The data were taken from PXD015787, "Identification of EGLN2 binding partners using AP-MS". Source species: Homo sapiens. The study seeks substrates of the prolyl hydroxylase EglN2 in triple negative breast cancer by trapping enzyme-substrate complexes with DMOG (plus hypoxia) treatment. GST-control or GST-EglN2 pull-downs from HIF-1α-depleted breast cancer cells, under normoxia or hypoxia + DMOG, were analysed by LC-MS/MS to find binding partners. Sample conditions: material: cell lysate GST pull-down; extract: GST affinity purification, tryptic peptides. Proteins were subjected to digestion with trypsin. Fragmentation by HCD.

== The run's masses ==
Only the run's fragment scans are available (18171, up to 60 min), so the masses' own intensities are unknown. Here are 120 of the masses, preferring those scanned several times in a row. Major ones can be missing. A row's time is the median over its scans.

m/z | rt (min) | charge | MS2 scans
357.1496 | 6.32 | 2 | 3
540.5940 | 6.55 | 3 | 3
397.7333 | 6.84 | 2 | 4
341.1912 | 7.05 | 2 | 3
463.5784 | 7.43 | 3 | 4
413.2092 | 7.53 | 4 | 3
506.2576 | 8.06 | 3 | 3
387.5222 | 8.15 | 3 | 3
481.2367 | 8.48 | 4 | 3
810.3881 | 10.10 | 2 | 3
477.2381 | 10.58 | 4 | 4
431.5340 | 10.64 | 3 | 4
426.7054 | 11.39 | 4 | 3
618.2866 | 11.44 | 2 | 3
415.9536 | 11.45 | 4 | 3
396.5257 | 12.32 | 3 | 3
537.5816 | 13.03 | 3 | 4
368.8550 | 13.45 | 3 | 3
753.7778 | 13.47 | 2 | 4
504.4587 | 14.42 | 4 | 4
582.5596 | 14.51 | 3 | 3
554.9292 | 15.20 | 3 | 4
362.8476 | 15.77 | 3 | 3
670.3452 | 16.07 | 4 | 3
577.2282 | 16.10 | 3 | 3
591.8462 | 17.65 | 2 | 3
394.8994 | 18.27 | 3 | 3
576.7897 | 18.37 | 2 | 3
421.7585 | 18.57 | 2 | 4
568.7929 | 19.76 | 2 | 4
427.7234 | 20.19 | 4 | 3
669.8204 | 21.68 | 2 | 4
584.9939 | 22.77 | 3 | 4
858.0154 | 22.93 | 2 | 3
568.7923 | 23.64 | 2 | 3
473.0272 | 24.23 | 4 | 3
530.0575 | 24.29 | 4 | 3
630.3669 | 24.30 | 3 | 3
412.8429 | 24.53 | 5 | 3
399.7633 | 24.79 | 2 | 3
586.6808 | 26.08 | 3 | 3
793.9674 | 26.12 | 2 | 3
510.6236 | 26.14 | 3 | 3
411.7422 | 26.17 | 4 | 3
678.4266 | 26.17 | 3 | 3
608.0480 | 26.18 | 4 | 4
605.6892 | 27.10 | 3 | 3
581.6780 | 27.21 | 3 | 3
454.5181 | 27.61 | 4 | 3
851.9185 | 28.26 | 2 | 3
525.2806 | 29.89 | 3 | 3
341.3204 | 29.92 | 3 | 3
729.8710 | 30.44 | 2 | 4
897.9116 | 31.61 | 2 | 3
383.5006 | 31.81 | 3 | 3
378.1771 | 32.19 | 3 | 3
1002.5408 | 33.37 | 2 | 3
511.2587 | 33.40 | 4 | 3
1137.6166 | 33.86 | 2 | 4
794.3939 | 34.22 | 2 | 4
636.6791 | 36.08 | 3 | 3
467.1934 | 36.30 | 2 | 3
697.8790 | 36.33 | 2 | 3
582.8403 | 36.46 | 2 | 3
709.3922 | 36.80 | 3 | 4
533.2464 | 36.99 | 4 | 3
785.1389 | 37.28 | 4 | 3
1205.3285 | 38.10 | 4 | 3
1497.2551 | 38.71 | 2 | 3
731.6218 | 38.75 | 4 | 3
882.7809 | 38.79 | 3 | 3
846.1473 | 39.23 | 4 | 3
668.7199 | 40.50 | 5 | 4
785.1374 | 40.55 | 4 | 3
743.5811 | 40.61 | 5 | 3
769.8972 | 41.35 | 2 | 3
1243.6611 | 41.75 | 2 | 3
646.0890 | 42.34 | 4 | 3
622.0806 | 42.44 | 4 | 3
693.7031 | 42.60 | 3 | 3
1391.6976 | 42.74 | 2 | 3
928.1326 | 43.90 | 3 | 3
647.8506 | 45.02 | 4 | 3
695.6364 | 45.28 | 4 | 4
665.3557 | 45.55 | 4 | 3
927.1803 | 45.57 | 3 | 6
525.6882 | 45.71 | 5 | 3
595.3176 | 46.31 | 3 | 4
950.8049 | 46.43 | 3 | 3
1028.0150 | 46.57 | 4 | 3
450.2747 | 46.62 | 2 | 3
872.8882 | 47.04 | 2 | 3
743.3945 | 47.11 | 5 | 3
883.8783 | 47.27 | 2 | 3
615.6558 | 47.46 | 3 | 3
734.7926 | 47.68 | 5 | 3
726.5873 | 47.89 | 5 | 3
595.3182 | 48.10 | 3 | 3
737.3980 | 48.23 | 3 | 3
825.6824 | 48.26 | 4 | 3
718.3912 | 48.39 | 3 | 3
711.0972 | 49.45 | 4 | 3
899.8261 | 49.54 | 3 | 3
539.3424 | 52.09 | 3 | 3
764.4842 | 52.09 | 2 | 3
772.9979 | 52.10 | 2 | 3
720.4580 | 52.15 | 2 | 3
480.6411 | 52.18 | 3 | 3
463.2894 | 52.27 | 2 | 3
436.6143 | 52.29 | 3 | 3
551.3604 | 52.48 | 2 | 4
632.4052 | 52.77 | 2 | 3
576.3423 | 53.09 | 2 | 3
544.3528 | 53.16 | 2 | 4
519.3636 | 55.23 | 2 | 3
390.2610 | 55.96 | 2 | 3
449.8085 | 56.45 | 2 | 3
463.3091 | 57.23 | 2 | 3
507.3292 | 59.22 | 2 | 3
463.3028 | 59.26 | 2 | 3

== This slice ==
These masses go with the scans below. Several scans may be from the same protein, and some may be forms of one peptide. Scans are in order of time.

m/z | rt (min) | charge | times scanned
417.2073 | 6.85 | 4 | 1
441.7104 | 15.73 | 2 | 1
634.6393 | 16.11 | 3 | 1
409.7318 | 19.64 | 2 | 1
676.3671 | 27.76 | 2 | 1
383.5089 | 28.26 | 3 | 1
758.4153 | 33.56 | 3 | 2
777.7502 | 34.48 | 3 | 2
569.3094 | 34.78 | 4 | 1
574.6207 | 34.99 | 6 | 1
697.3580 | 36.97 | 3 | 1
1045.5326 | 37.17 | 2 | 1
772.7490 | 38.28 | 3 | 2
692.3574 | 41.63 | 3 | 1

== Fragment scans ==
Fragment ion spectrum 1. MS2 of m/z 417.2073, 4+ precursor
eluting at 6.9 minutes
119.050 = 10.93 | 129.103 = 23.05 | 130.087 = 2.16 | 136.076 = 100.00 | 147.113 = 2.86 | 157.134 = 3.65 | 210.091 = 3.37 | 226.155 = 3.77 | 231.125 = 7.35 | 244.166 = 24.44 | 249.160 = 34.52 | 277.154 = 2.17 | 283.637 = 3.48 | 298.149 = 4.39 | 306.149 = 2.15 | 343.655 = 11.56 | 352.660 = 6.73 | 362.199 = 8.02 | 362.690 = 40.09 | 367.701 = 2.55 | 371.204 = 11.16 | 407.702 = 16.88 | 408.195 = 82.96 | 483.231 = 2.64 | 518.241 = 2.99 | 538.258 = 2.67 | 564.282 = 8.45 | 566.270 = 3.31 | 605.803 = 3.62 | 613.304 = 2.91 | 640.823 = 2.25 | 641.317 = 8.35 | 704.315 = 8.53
Assigned peaks: -
Top candidate: none found

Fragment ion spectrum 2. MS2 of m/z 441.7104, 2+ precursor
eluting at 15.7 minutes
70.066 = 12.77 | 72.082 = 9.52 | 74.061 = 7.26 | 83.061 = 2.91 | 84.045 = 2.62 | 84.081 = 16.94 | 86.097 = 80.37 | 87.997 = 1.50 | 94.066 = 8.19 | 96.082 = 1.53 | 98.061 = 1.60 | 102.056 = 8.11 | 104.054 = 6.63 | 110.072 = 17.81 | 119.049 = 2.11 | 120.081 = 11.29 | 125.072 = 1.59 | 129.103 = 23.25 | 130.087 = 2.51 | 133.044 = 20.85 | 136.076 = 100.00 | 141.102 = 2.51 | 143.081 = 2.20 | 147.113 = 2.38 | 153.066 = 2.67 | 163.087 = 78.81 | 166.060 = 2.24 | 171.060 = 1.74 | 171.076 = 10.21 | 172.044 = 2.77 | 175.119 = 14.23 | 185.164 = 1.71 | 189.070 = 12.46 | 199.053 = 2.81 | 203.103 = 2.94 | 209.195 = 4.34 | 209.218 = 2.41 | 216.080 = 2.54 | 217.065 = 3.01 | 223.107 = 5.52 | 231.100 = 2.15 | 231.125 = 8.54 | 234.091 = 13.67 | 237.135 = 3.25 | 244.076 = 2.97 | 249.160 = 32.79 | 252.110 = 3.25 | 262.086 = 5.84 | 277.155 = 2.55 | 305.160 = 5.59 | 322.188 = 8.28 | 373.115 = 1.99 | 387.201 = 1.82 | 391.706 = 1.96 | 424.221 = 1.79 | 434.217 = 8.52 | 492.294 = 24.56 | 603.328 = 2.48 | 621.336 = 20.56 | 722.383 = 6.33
Assigned peaks:
immonium L/I 86.097
y4+ 492.294
a1+ 133.044
y5+ 621.336
y1+ 175.119
a2+ 234.091
immonium F 120.081
y2+ 322.188
immonium E 102.056
immonium T 74.061
y6+ 722.383
b2+ 262.086
y2-NH3+ 305.160
b2-H2O+ 244.076
immonium E-H2O 84.045
y5-H2O+ 603.328
b3-H2O+ 373.115
Top candidate: C[Carbamidomethyl]TEGLFR
Conf.: confident, 99%
Source protein: Methyltransferase-like 26 (METTL26, Q96S19)

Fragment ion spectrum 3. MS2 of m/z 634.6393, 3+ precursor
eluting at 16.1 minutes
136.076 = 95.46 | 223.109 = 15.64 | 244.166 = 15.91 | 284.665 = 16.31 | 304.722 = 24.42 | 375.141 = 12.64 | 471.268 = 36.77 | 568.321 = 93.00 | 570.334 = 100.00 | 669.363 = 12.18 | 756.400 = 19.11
Assigned peaks:
immonium Y 136.076
y5+ 568.321
y4+ 471.268
y7+ 756.400
y5++ 284.665
a2+ 223.109
y6+ 669.363
Top candidate: YSEEQKAYFSTPPAQR
Conf.: probable, 90%
Source protein: Cyanocobalamin reductase / alkylcobalamin dealkylase (MMACHC, Q9Y4U1)

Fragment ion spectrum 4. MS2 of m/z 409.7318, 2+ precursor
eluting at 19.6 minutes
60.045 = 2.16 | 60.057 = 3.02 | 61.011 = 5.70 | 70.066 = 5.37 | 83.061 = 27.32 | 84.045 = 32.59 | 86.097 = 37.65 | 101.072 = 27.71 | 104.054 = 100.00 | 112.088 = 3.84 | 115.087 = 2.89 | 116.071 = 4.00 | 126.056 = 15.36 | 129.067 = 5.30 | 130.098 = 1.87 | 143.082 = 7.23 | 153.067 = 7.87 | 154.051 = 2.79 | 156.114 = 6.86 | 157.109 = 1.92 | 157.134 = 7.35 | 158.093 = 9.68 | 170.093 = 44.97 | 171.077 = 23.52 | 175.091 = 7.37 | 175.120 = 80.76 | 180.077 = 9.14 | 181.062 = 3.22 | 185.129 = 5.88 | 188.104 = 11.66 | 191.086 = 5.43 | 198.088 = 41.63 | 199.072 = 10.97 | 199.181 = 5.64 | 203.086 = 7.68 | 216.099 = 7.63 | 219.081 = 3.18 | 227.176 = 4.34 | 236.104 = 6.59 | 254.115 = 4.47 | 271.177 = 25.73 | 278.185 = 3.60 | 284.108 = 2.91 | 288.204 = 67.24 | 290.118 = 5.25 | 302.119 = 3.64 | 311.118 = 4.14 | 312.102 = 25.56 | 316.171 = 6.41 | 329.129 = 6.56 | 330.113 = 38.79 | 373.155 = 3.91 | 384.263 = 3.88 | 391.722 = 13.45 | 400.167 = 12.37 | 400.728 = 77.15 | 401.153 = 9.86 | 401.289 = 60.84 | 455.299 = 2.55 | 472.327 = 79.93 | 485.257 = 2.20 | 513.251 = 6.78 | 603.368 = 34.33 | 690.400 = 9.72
Assigned peaks:
immonium M 104.054
y1+ 175.120
y4+ 472.327
p-H2O++ 400.728
y2+ 288.204
y3+ 401.289
b3-H2O+ 198.088
immonium L/I 86.097
y5+ 603.368
a2+ 101.072
y2-NH3+ 271.177
b5-H2O+ 400.167
a3+ 188.104
y6+ 690.400
y1-NH3+ 158.093
internal MA 203.086
b3+ 216.099
internal MA-CO 175.091
internal AL-CO 157.134
b6-H2O+ 513.251
b4-H2O+ 329.129
internal MAL 316.171
internal AL 185.129
internal LL-CO 199.181
internal SM-CO 191.086
b2+ 129.067
internal ASM 290.118
internal LL 227.176
y3-NH3+ 384.263
immonium R-NH3 112.088
internal SM 219.081
y4-NH3+ 455.299
immonium S 60.045
y1-H2O+ 157.109
Top candidate: GASMALLR
Conf.: possible, 60%
Close rivals: GASAMLLR - unlikely, 15%

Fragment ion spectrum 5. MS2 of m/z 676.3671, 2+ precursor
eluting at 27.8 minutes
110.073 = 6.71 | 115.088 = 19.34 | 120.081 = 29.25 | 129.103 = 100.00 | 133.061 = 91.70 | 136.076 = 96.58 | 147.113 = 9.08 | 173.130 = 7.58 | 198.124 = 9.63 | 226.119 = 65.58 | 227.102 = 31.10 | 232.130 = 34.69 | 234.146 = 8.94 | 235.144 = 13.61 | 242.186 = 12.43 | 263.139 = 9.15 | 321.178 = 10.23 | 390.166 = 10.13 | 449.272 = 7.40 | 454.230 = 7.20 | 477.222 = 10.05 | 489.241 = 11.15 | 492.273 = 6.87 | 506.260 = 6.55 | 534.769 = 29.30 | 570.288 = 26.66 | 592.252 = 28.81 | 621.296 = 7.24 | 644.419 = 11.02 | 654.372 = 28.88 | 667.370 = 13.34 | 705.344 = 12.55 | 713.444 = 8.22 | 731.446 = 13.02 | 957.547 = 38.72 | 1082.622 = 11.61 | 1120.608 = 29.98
Assigned peaks:
immonium Y 136.076
y1+ 133.061
b9+ 957.547
y2+ 232.130
internal PE 227.102
b10+ 1120.608
immonium F 120.081
internal YV-CO 235.144
p-H2O++ 667.370
b7+ 731.446
b2+ 242.186
b6+ 644.419
internal PEY 390.166
internal YV 263.139
b7-H2O+ 713.444
y5+ 621.296
Top candidate: LKAFLASPEYVN
Conf.: confident, 99%
Source protein: Glutathione S-transferase P (GSTP1, P09211)

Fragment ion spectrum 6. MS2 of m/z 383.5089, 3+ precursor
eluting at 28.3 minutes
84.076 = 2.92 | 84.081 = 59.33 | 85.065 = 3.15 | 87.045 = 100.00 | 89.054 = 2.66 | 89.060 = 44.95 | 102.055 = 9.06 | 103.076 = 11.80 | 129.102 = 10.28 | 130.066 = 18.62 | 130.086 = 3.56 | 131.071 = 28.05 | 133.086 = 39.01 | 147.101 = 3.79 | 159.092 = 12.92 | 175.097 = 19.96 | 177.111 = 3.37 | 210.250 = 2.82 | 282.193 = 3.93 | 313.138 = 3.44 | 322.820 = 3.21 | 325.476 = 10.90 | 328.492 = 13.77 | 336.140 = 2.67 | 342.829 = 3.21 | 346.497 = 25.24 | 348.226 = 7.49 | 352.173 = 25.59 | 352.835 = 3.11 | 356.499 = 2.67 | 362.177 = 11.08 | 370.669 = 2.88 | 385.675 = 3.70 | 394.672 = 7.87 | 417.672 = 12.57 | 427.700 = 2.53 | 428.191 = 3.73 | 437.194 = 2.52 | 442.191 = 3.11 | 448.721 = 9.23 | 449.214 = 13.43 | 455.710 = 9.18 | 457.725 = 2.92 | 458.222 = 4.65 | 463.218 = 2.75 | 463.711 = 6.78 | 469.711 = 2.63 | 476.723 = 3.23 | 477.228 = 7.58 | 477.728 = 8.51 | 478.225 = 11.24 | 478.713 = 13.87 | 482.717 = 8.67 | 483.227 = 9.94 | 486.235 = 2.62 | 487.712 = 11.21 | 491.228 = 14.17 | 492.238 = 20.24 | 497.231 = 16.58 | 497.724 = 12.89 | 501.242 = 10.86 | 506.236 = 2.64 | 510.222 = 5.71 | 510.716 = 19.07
Assigned peaks: -
Top candidate: no reliable match

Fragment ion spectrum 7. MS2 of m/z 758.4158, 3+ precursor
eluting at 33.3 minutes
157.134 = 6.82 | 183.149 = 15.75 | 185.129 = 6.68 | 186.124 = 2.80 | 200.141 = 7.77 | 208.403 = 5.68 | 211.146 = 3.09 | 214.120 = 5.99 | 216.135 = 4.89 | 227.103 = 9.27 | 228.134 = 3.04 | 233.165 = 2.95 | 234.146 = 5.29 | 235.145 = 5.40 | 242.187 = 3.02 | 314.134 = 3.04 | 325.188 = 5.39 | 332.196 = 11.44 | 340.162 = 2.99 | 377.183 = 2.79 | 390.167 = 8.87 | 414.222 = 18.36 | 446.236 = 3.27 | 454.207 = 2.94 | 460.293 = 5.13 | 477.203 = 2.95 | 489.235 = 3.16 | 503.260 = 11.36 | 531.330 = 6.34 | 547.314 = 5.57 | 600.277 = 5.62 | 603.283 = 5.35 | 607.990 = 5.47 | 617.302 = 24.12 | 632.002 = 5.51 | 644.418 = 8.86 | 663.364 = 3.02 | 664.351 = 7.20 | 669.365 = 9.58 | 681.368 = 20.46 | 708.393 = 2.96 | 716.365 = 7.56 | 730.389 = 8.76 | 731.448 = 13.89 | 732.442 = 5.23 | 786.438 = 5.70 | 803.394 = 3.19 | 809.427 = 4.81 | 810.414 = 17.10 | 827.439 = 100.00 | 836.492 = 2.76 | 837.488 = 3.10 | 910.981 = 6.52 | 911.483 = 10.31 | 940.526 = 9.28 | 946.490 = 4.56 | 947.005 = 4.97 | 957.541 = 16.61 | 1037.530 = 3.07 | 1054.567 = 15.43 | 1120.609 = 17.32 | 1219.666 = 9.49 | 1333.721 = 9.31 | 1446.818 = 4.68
Compared with scan 5, this peptide measures about 921.51 Da heavier. Recurring here: that scan's b2+, b6+, b7+, b9+ and b10+. Moved by the same mass: that scan's y1+ to 1054.567 (y10+ here).
Assigned peaks:
y8+ 827.439
y6+ 617.302
y8++ 414.222
b10+ 1120.609
y8-NH3+ 810.414
b9+ 957.541
internal LP-CO 183.149
y10+ 1054.567
b7+ 731.448
y3+ 332.196
y5+ 503.260
b11+ 1219.666
b12+ 1333.721
y9+ 940.526
internal PE 227.103
internal PEY 390.167
b6+ 644.418
y7+ 730.389
internal KA 200.141
internal PEYVNL 716.365
internal LA-CO 157.134
internal LA 185.129
internal VN 214.120
y6-NH3+ 600.277
internal NLP 325.188
internal PEYVN 603.283
b4+ 460.293
b13+ 1446.818
y4+ 446.236
internal PEYV 489.235
internal LP 211.146
y10-NH3+ 1037.530
internal SPE 314.134
internal NL 228.134
b2+ 242.187
internal SPEY 477.203
internal GK 186.124
internal YVN 377.183
Top candidate: LKAFLASPEYVNLPINGNGKQ
Conf.: confident, 99%
Source protein: Glutathione S-transferase P (GSTP1, P09211)

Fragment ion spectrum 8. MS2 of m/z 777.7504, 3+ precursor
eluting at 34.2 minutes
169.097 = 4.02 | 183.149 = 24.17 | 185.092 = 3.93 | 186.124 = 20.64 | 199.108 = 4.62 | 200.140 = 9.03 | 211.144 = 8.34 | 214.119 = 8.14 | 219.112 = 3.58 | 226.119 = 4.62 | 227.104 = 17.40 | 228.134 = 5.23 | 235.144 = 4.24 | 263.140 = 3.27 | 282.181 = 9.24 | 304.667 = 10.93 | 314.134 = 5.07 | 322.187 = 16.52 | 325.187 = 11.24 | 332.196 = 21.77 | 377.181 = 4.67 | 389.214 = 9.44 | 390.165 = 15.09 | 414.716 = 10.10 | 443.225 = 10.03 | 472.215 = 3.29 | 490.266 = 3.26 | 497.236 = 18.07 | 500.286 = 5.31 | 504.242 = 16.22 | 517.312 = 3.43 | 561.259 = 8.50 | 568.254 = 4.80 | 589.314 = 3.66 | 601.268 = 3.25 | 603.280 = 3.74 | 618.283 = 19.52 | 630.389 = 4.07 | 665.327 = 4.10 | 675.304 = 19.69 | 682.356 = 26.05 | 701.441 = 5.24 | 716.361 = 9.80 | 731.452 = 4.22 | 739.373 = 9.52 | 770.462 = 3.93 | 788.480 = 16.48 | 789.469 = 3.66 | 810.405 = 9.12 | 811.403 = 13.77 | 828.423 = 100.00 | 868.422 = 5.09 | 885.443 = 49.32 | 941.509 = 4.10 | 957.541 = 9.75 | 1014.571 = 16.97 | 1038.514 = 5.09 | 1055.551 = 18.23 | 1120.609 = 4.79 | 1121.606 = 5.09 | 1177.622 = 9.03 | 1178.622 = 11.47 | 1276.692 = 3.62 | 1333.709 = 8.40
Assigned peaks:
y8+ 885.443
y6+ 675.304
y4+ 504.242
y8++ 443.225
b9+ 957.541
y5+ 561.259
b12+ 1333.709
y8-NH3+ 868.422
b10+ iso1 1121.606
b10+ 1120.609
b7+ 731.452
Top candidate: LKAFLASPEYVNLPINGNGK[Carboxymethyl]Q
Conf.: unlikely, 35%
Source protein: Glutathione S-transferase P (GSTP1, P09211), if the peptide is right

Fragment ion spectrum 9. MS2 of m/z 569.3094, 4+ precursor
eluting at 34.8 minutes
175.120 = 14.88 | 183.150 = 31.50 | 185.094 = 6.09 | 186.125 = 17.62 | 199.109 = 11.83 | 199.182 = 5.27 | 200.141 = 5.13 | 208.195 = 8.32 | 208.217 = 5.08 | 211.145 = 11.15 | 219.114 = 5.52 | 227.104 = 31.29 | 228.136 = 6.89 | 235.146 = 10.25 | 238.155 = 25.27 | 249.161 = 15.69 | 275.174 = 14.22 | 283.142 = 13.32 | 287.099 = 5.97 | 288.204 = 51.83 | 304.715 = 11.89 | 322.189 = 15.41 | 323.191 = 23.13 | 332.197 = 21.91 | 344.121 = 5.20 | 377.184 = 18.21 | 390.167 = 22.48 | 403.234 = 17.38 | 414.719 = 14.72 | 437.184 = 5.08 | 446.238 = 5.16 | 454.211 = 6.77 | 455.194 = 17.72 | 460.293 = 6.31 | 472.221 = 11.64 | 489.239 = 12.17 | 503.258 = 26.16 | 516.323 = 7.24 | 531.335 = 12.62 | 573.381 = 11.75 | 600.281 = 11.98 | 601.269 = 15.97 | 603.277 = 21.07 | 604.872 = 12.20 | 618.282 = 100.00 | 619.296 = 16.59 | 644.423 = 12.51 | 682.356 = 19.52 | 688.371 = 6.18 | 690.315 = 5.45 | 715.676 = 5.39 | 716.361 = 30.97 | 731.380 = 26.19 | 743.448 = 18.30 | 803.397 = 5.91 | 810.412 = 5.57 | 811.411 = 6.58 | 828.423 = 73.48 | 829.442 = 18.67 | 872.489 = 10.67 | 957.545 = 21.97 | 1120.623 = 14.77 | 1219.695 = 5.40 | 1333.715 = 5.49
Relative to scan 7, this peptide measures about 0.98 Da heavier. Recurring here: scan 7's b4+, b6+, b9+, b10+, b12+, y3+, y4+ and y5+. Shifted by that mass, divided by the ion's charge: scan 7's y6+ to 618.282, y7+ to 731.380, y8+ to 828.423, y8++ to 414.719.
Assigned peaks:
y6+ 618.282
y8+ 828.423
y7+ 731.380
y5+ 503.258
internal PEY 390.167
b9+ 957.545
y3+ 332.197
internal YVN 377.184
internal AFLA 403.234
y6-NH3+ 601.269
b10+ 1120.623
y8++ 414.719
y2+ 275.174
b6+ 644.423
internal PEYV 489.239
b5+ 573.381
y8-NH3+ 811.411
b4+ 460.293
internal N[Deamidated]GN 287.099
b12+ 1333.715
b11+ 1219.695
internal N[Deamidated]GNG 344.121
y4+ 446.238
Top candidate: LKAFLASPEYVNLPIN[Deamidated]GNGKQ
Conf.: confident, 98%
Source protein: Glutathione S-transferase P (GSTP1, P09211)

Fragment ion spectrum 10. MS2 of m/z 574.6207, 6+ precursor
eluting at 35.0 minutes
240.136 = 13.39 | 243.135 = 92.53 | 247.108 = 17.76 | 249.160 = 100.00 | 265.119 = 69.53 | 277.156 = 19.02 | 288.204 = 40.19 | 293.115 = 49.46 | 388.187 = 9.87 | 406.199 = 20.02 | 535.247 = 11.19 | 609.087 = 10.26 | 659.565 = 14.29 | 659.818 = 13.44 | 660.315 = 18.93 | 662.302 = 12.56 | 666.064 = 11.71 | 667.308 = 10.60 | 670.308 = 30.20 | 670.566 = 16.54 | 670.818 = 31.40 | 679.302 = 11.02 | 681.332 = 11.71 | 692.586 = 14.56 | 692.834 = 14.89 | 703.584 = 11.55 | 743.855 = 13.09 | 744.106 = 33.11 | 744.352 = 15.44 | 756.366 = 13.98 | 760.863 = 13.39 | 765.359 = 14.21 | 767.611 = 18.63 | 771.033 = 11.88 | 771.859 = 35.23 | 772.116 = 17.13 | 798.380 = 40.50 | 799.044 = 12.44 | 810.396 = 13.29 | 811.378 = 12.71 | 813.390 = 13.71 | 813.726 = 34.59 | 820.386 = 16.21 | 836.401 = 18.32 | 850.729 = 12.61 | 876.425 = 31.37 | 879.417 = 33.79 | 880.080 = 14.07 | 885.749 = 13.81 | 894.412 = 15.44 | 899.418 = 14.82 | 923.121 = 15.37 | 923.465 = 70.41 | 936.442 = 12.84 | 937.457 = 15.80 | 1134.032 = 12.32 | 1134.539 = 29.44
Assigned peaks: -
Top candidate: no peptide assigned

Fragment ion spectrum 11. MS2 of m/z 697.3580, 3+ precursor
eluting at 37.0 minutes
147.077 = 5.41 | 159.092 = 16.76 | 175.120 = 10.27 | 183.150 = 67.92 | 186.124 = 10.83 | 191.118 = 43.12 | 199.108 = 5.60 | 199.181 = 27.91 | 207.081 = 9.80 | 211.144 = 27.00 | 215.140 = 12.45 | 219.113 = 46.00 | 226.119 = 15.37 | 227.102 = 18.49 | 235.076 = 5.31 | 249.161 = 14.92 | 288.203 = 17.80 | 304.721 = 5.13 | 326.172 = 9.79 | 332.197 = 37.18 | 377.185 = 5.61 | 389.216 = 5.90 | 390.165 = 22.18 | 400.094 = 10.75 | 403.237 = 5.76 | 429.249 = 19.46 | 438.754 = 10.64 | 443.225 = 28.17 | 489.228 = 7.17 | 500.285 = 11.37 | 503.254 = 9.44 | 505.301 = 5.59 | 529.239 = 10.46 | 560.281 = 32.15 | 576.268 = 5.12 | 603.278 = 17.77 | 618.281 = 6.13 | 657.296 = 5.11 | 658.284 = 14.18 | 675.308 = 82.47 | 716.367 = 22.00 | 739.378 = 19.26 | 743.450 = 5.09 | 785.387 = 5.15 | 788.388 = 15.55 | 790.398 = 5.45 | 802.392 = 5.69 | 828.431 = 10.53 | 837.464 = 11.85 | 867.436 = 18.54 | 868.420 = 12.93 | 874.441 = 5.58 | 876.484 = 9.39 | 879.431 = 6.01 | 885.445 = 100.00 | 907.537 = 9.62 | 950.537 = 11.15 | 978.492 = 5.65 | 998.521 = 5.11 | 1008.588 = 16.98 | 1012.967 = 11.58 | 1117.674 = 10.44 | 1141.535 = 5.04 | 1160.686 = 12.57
Assigned peaks:
y8+ 885.445
y6+ 675.308
internal LP-CO 183.150
b2+ 219.113
a2+ 191.118
b3+ 332.197
y8++ 443.225
internal LP 211.144
internal PEY 390.165
b7+ 716.367
internal PE 227.102
internal PEYVN 603.278
y7+ 788.388
y6-NH3+ 658.284
y8-NH3+ 868.420
b8+ 879.431
b4+ 403.237
b9+ 978.492
internal YVN 377.185
internal PE-CO 199.108
y1+ 147.077
y9+ 998.521
Top candidate: AFLASPEYVNLPINGNGK[Carboxymethyl]Q
Conf.: likely, 70%
Source protein: Glutathione S-transferase P (GSTP1, P09211), if the peptide is right

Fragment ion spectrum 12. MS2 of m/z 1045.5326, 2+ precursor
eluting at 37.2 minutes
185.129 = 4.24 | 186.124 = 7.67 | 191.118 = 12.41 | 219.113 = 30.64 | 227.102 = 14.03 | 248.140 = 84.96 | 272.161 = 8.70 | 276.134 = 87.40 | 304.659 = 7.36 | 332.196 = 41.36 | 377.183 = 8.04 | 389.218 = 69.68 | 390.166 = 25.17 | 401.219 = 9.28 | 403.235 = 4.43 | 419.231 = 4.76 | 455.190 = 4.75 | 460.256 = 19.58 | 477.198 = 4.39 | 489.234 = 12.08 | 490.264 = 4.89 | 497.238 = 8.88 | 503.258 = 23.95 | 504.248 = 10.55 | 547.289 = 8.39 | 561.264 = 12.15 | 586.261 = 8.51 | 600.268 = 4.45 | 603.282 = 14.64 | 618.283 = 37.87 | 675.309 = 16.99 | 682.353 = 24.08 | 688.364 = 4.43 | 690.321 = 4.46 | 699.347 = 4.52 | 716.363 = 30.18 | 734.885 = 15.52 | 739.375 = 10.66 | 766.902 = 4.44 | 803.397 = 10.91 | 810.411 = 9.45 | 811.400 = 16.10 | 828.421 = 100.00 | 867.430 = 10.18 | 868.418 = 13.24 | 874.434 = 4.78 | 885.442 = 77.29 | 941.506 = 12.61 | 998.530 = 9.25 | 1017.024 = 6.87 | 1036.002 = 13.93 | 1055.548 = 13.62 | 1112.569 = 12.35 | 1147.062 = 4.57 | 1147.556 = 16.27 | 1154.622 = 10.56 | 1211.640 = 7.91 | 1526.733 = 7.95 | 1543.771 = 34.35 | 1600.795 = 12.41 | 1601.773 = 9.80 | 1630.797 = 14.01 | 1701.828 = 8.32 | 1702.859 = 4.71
Assigned peaks:
y8+ 885.442
b3+ 332.196
b2+ 219.113
b7+ 716.363
internal PEY 390.166
y6+ 675.309
internal PEYVN 603.282
y8-NH3+ 868.418
a2+ 191.118
y14+ 1600.795
y10+ 1112.569
y5+ 561.264
internal PEYV 489.234
y4+ 504.248
y9+ 998.530
internal LAS 272.161
internal YVN 377.183
y11+ 1211.640
b5+ 490.264
internal FLAS 419.231
b4+ 403.235
a7+ 688.364
internal SPEY 477.198
Top candidate: AFLASPEYVNLPINGNGK[Carboxymethyl]Q
Conf.: likely, 75%
Source protein: Glutathione S-transferase P (GSTP1, P09211), if the peptide is right

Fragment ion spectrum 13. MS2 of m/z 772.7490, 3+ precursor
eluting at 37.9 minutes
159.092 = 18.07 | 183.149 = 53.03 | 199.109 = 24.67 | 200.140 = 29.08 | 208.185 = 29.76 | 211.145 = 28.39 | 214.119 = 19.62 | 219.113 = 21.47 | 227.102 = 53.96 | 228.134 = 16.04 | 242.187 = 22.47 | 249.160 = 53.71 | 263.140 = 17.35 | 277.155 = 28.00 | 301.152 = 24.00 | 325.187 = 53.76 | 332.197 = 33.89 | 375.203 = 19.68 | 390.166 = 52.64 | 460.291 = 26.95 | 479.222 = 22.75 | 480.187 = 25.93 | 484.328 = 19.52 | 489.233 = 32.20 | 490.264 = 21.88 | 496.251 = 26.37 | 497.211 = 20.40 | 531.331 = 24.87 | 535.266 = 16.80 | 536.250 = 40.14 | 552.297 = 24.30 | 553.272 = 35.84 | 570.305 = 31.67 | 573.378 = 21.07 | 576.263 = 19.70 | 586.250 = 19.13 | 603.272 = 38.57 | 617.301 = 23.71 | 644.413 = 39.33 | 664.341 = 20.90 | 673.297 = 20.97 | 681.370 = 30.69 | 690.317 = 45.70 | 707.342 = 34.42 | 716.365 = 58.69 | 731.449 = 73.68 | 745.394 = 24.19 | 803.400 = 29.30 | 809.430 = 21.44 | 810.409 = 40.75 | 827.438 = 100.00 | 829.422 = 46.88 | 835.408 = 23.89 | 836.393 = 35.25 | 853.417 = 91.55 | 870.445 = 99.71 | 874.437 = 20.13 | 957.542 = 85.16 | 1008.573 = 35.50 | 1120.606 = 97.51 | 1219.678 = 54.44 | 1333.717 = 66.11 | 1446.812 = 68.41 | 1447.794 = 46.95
Compared with scan 7, the neutral mass is about 43.00 Da heavier. Shared peaks include that scan's b4+, b6+, b7+, b9+, b10+, b11+, b12+ and b13+. Moved by the same mass: scan 7's y3+ to 375.203, y8+ to 870.445.
Assigned peaks:
y8+ 870.445
b10+ 1120.606
y8-NH3+ 853.417
b9+ 957.542
b7+ 731.449
b13+ 1446.812
b12+ 1333.717
internal PEYVNL 716.365
b11+ 1219.678
internal NLP 325.187
internal PEY 390.166
b6+ 644.413
internal PINGNG 553.272
internal AFL 332.197
internal PEYV 489.233
b4+ 460.291
internal PINGN 496.251
b10-NH3++ 552.297
y2-NH3+ 301.152
b2+ 242.187
internal YVNL 490.264
b5+ 573.378
y3+ 375.203
Top candidate: LKAFLASPEYVNLPINGNGK[Carbamyl]Q
Conf.: probable, 90%
Source protein: Glutathione S-transferase P (GSTP1, P09211)

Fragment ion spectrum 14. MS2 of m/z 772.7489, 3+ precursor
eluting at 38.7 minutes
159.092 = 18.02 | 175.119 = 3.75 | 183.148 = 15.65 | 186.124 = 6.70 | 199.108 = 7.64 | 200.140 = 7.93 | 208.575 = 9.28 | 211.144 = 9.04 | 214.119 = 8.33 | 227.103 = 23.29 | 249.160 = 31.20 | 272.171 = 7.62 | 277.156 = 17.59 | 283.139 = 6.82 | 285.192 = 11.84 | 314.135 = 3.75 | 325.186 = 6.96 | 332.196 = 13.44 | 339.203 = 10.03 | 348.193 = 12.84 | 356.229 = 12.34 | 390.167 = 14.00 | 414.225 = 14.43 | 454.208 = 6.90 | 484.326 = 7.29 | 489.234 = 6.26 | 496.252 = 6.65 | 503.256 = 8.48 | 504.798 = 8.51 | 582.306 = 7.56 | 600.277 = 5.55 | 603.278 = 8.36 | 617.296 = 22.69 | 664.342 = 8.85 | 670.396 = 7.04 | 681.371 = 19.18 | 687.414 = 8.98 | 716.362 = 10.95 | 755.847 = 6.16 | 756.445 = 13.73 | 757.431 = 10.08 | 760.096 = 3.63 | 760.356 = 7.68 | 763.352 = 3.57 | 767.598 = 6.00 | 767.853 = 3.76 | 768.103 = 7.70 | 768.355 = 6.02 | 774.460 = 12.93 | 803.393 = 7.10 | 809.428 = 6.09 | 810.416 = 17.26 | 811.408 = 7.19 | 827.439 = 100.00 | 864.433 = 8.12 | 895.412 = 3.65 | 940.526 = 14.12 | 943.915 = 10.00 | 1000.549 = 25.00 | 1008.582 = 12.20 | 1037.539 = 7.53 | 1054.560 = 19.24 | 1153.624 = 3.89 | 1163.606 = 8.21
Compared with scan 7, this peptide measures about 43.00 Da heavier. The peaks in common include scan 7's y3+, y5+, y6+, y8+, y8++, y9+ and y10+. Shifted by that mass: scan 7's b2+ to 285.192, b6+ to 687.414, b7+ to 774.460, b9+ to 1000.549, b10+ to 1163.606.
Assigned peaks:
y8+ 827.439
b9+ 1000.549
internal PE 227.103
y6+ 617.296
y10+ 1054.560
y8-NH3+ 810.416
internal LP-CO 183.148
y8++ 414.225
y9+ 940.526
internal PEY 390.167
b7-H2O+ 756.445
y3+ 332.196
b7+ 774.460
b3+ 356.229
b2+ 285.192
internal PEYVNL 716.362
b7-NH3+ 757.431
b3-NH3+ 339.203
internal LP 211.144
b6+ 687.414
y5+ 503.256
internal PEYVN 603.278
internal VN 214.119
b10+ 1163.606
internal KA 200.140
internal PE-CO 199.108
b10++ 582.306
y10-NH3+ 1037.539
b6-NH3+ 670.396
internal NLP 325.186
internal GK 186.124
internal PINGN 496.252
internal PEYV 489.234
y6-NH3+ 600.277
y11+ 1153.624
internal SPE 314.135
Top candidate: [Carbamyl]-LKAFLASPEYVNLPINGNGKQ
Conf.: likely, 75%
Close rivals: LK[Carbamyl]AFLASPEYVNLPINGNGKQ - unlikely, 10%
Source protein: Glutathione S-transferase P (GSTP1, P09211)

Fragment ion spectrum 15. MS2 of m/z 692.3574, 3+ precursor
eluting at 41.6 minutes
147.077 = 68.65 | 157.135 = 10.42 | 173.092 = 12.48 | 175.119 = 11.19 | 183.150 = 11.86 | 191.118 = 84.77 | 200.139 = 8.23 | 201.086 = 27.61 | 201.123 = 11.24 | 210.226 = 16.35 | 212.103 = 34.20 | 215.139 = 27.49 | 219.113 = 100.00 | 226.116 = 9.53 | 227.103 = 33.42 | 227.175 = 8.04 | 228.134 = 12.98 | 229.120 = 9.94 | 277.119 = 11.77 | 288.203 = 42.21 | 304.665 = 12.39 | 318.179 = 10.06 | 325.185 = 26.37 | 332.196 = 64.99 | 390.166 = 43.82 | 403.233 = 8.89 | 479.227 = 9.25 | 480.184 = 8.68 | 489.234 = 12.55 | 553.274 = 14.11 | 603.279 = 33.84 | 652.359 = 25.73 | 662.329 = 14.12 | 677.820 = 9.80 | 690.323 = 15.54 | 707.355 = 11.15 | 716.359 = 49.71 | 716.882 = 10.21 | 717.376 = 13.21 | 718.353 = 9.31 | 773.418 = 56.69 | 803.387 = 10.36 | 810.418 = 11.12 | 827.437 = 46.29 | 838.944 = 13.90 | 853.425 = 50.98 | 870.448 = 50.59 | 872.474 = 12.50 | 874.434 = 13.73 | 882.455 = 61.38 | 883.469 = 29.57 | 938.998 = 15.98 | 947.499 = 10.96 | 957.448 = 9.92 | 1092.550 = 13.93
Compared with scan 13, the neutral mass is about 241.17 Da lighter. Shared peaks include scan 13's y8+. Moved by the same mass: that scan's b4+ to 219.113 (b2+ here), b5+ to 332.196 (b3+ here), b6+ to 403.233 (b4+ here), b9+ to 716.359 (b7+ here), b12+ to 1092.550 (b10+ here).
Assigned peaks:
b2+ 219.113
a2+ 191.118
y1+ 147.077
b3+ 332.196
y8-NH3+ 853.425
y8+ 870.448
b7+ 716.359
internal PEY 390.166
internal PEYVN 603.279
internal NLP 325.185
internal PINGNG 553.274
b10+ 1092.550
y4+ 489.234
y2+ 318.179
b4+ 403.233
Top candidate: AFLASPEYVNLPINGNGK[Carbamyl]Q
Conf.: probable, 90%
Source protein: Glutathione S-transferase P (GSTP1, P09211)

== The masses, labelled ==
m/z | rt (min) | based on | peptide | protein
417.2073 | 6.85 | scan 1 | not assigned | -
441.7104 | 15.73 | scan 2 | C[Carbamidomethyl]TEGLFR | METTL26
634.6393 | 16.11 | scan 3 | YSEEQKAYFSTPPAQR | MMACHC
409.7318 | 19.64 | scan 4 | GASMALLR (uncertain) | -
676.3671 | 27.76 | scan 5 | LKAFLASPEYVN | GSTP1
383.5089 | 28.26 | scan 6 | not assigned | -
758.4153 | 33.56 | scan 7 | LKAFLASPEYVNLPINGNGKQ | GSTP1
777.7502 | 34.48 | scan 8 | LKAFLASPEYVNLPINGNGK[Carboxymethyl]Q (only a guess) | GSTP1, if the peptide is right
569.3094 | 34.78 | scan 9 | LKAFLASPEYVNLPIN[Deamidated]GNGKQ | GSTP1
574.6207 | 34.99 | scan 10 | not assigned | -
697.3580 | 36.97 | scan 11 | AFLASPEYVNLPINGNGK[Carboxymethyl]Q (uncertain) | GSTP1, if the peptide is right
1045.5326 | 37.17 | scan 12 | AFLASPEYVNLPINGNGK[Carboxymethyl]Q (uncertain) | GSTP1, if the peptide is right
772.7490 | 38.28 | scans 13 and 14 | LKAFLASPEYVNLPINGNGK[Carbamyl]Q | GSTP1
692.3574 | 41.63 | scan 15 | AFLASPEYVNLPINGNGK[Carbamyl]Q | GSTP1

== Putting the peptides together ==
- Scans 5, 7, 9, 13, 14 and 15: 3 peptides of Glutathione S-transferase P (GSTP1, P09211). These scans cover residues 190-210 of its 210 residues. Scans 8, 11 and 12 may belong here too.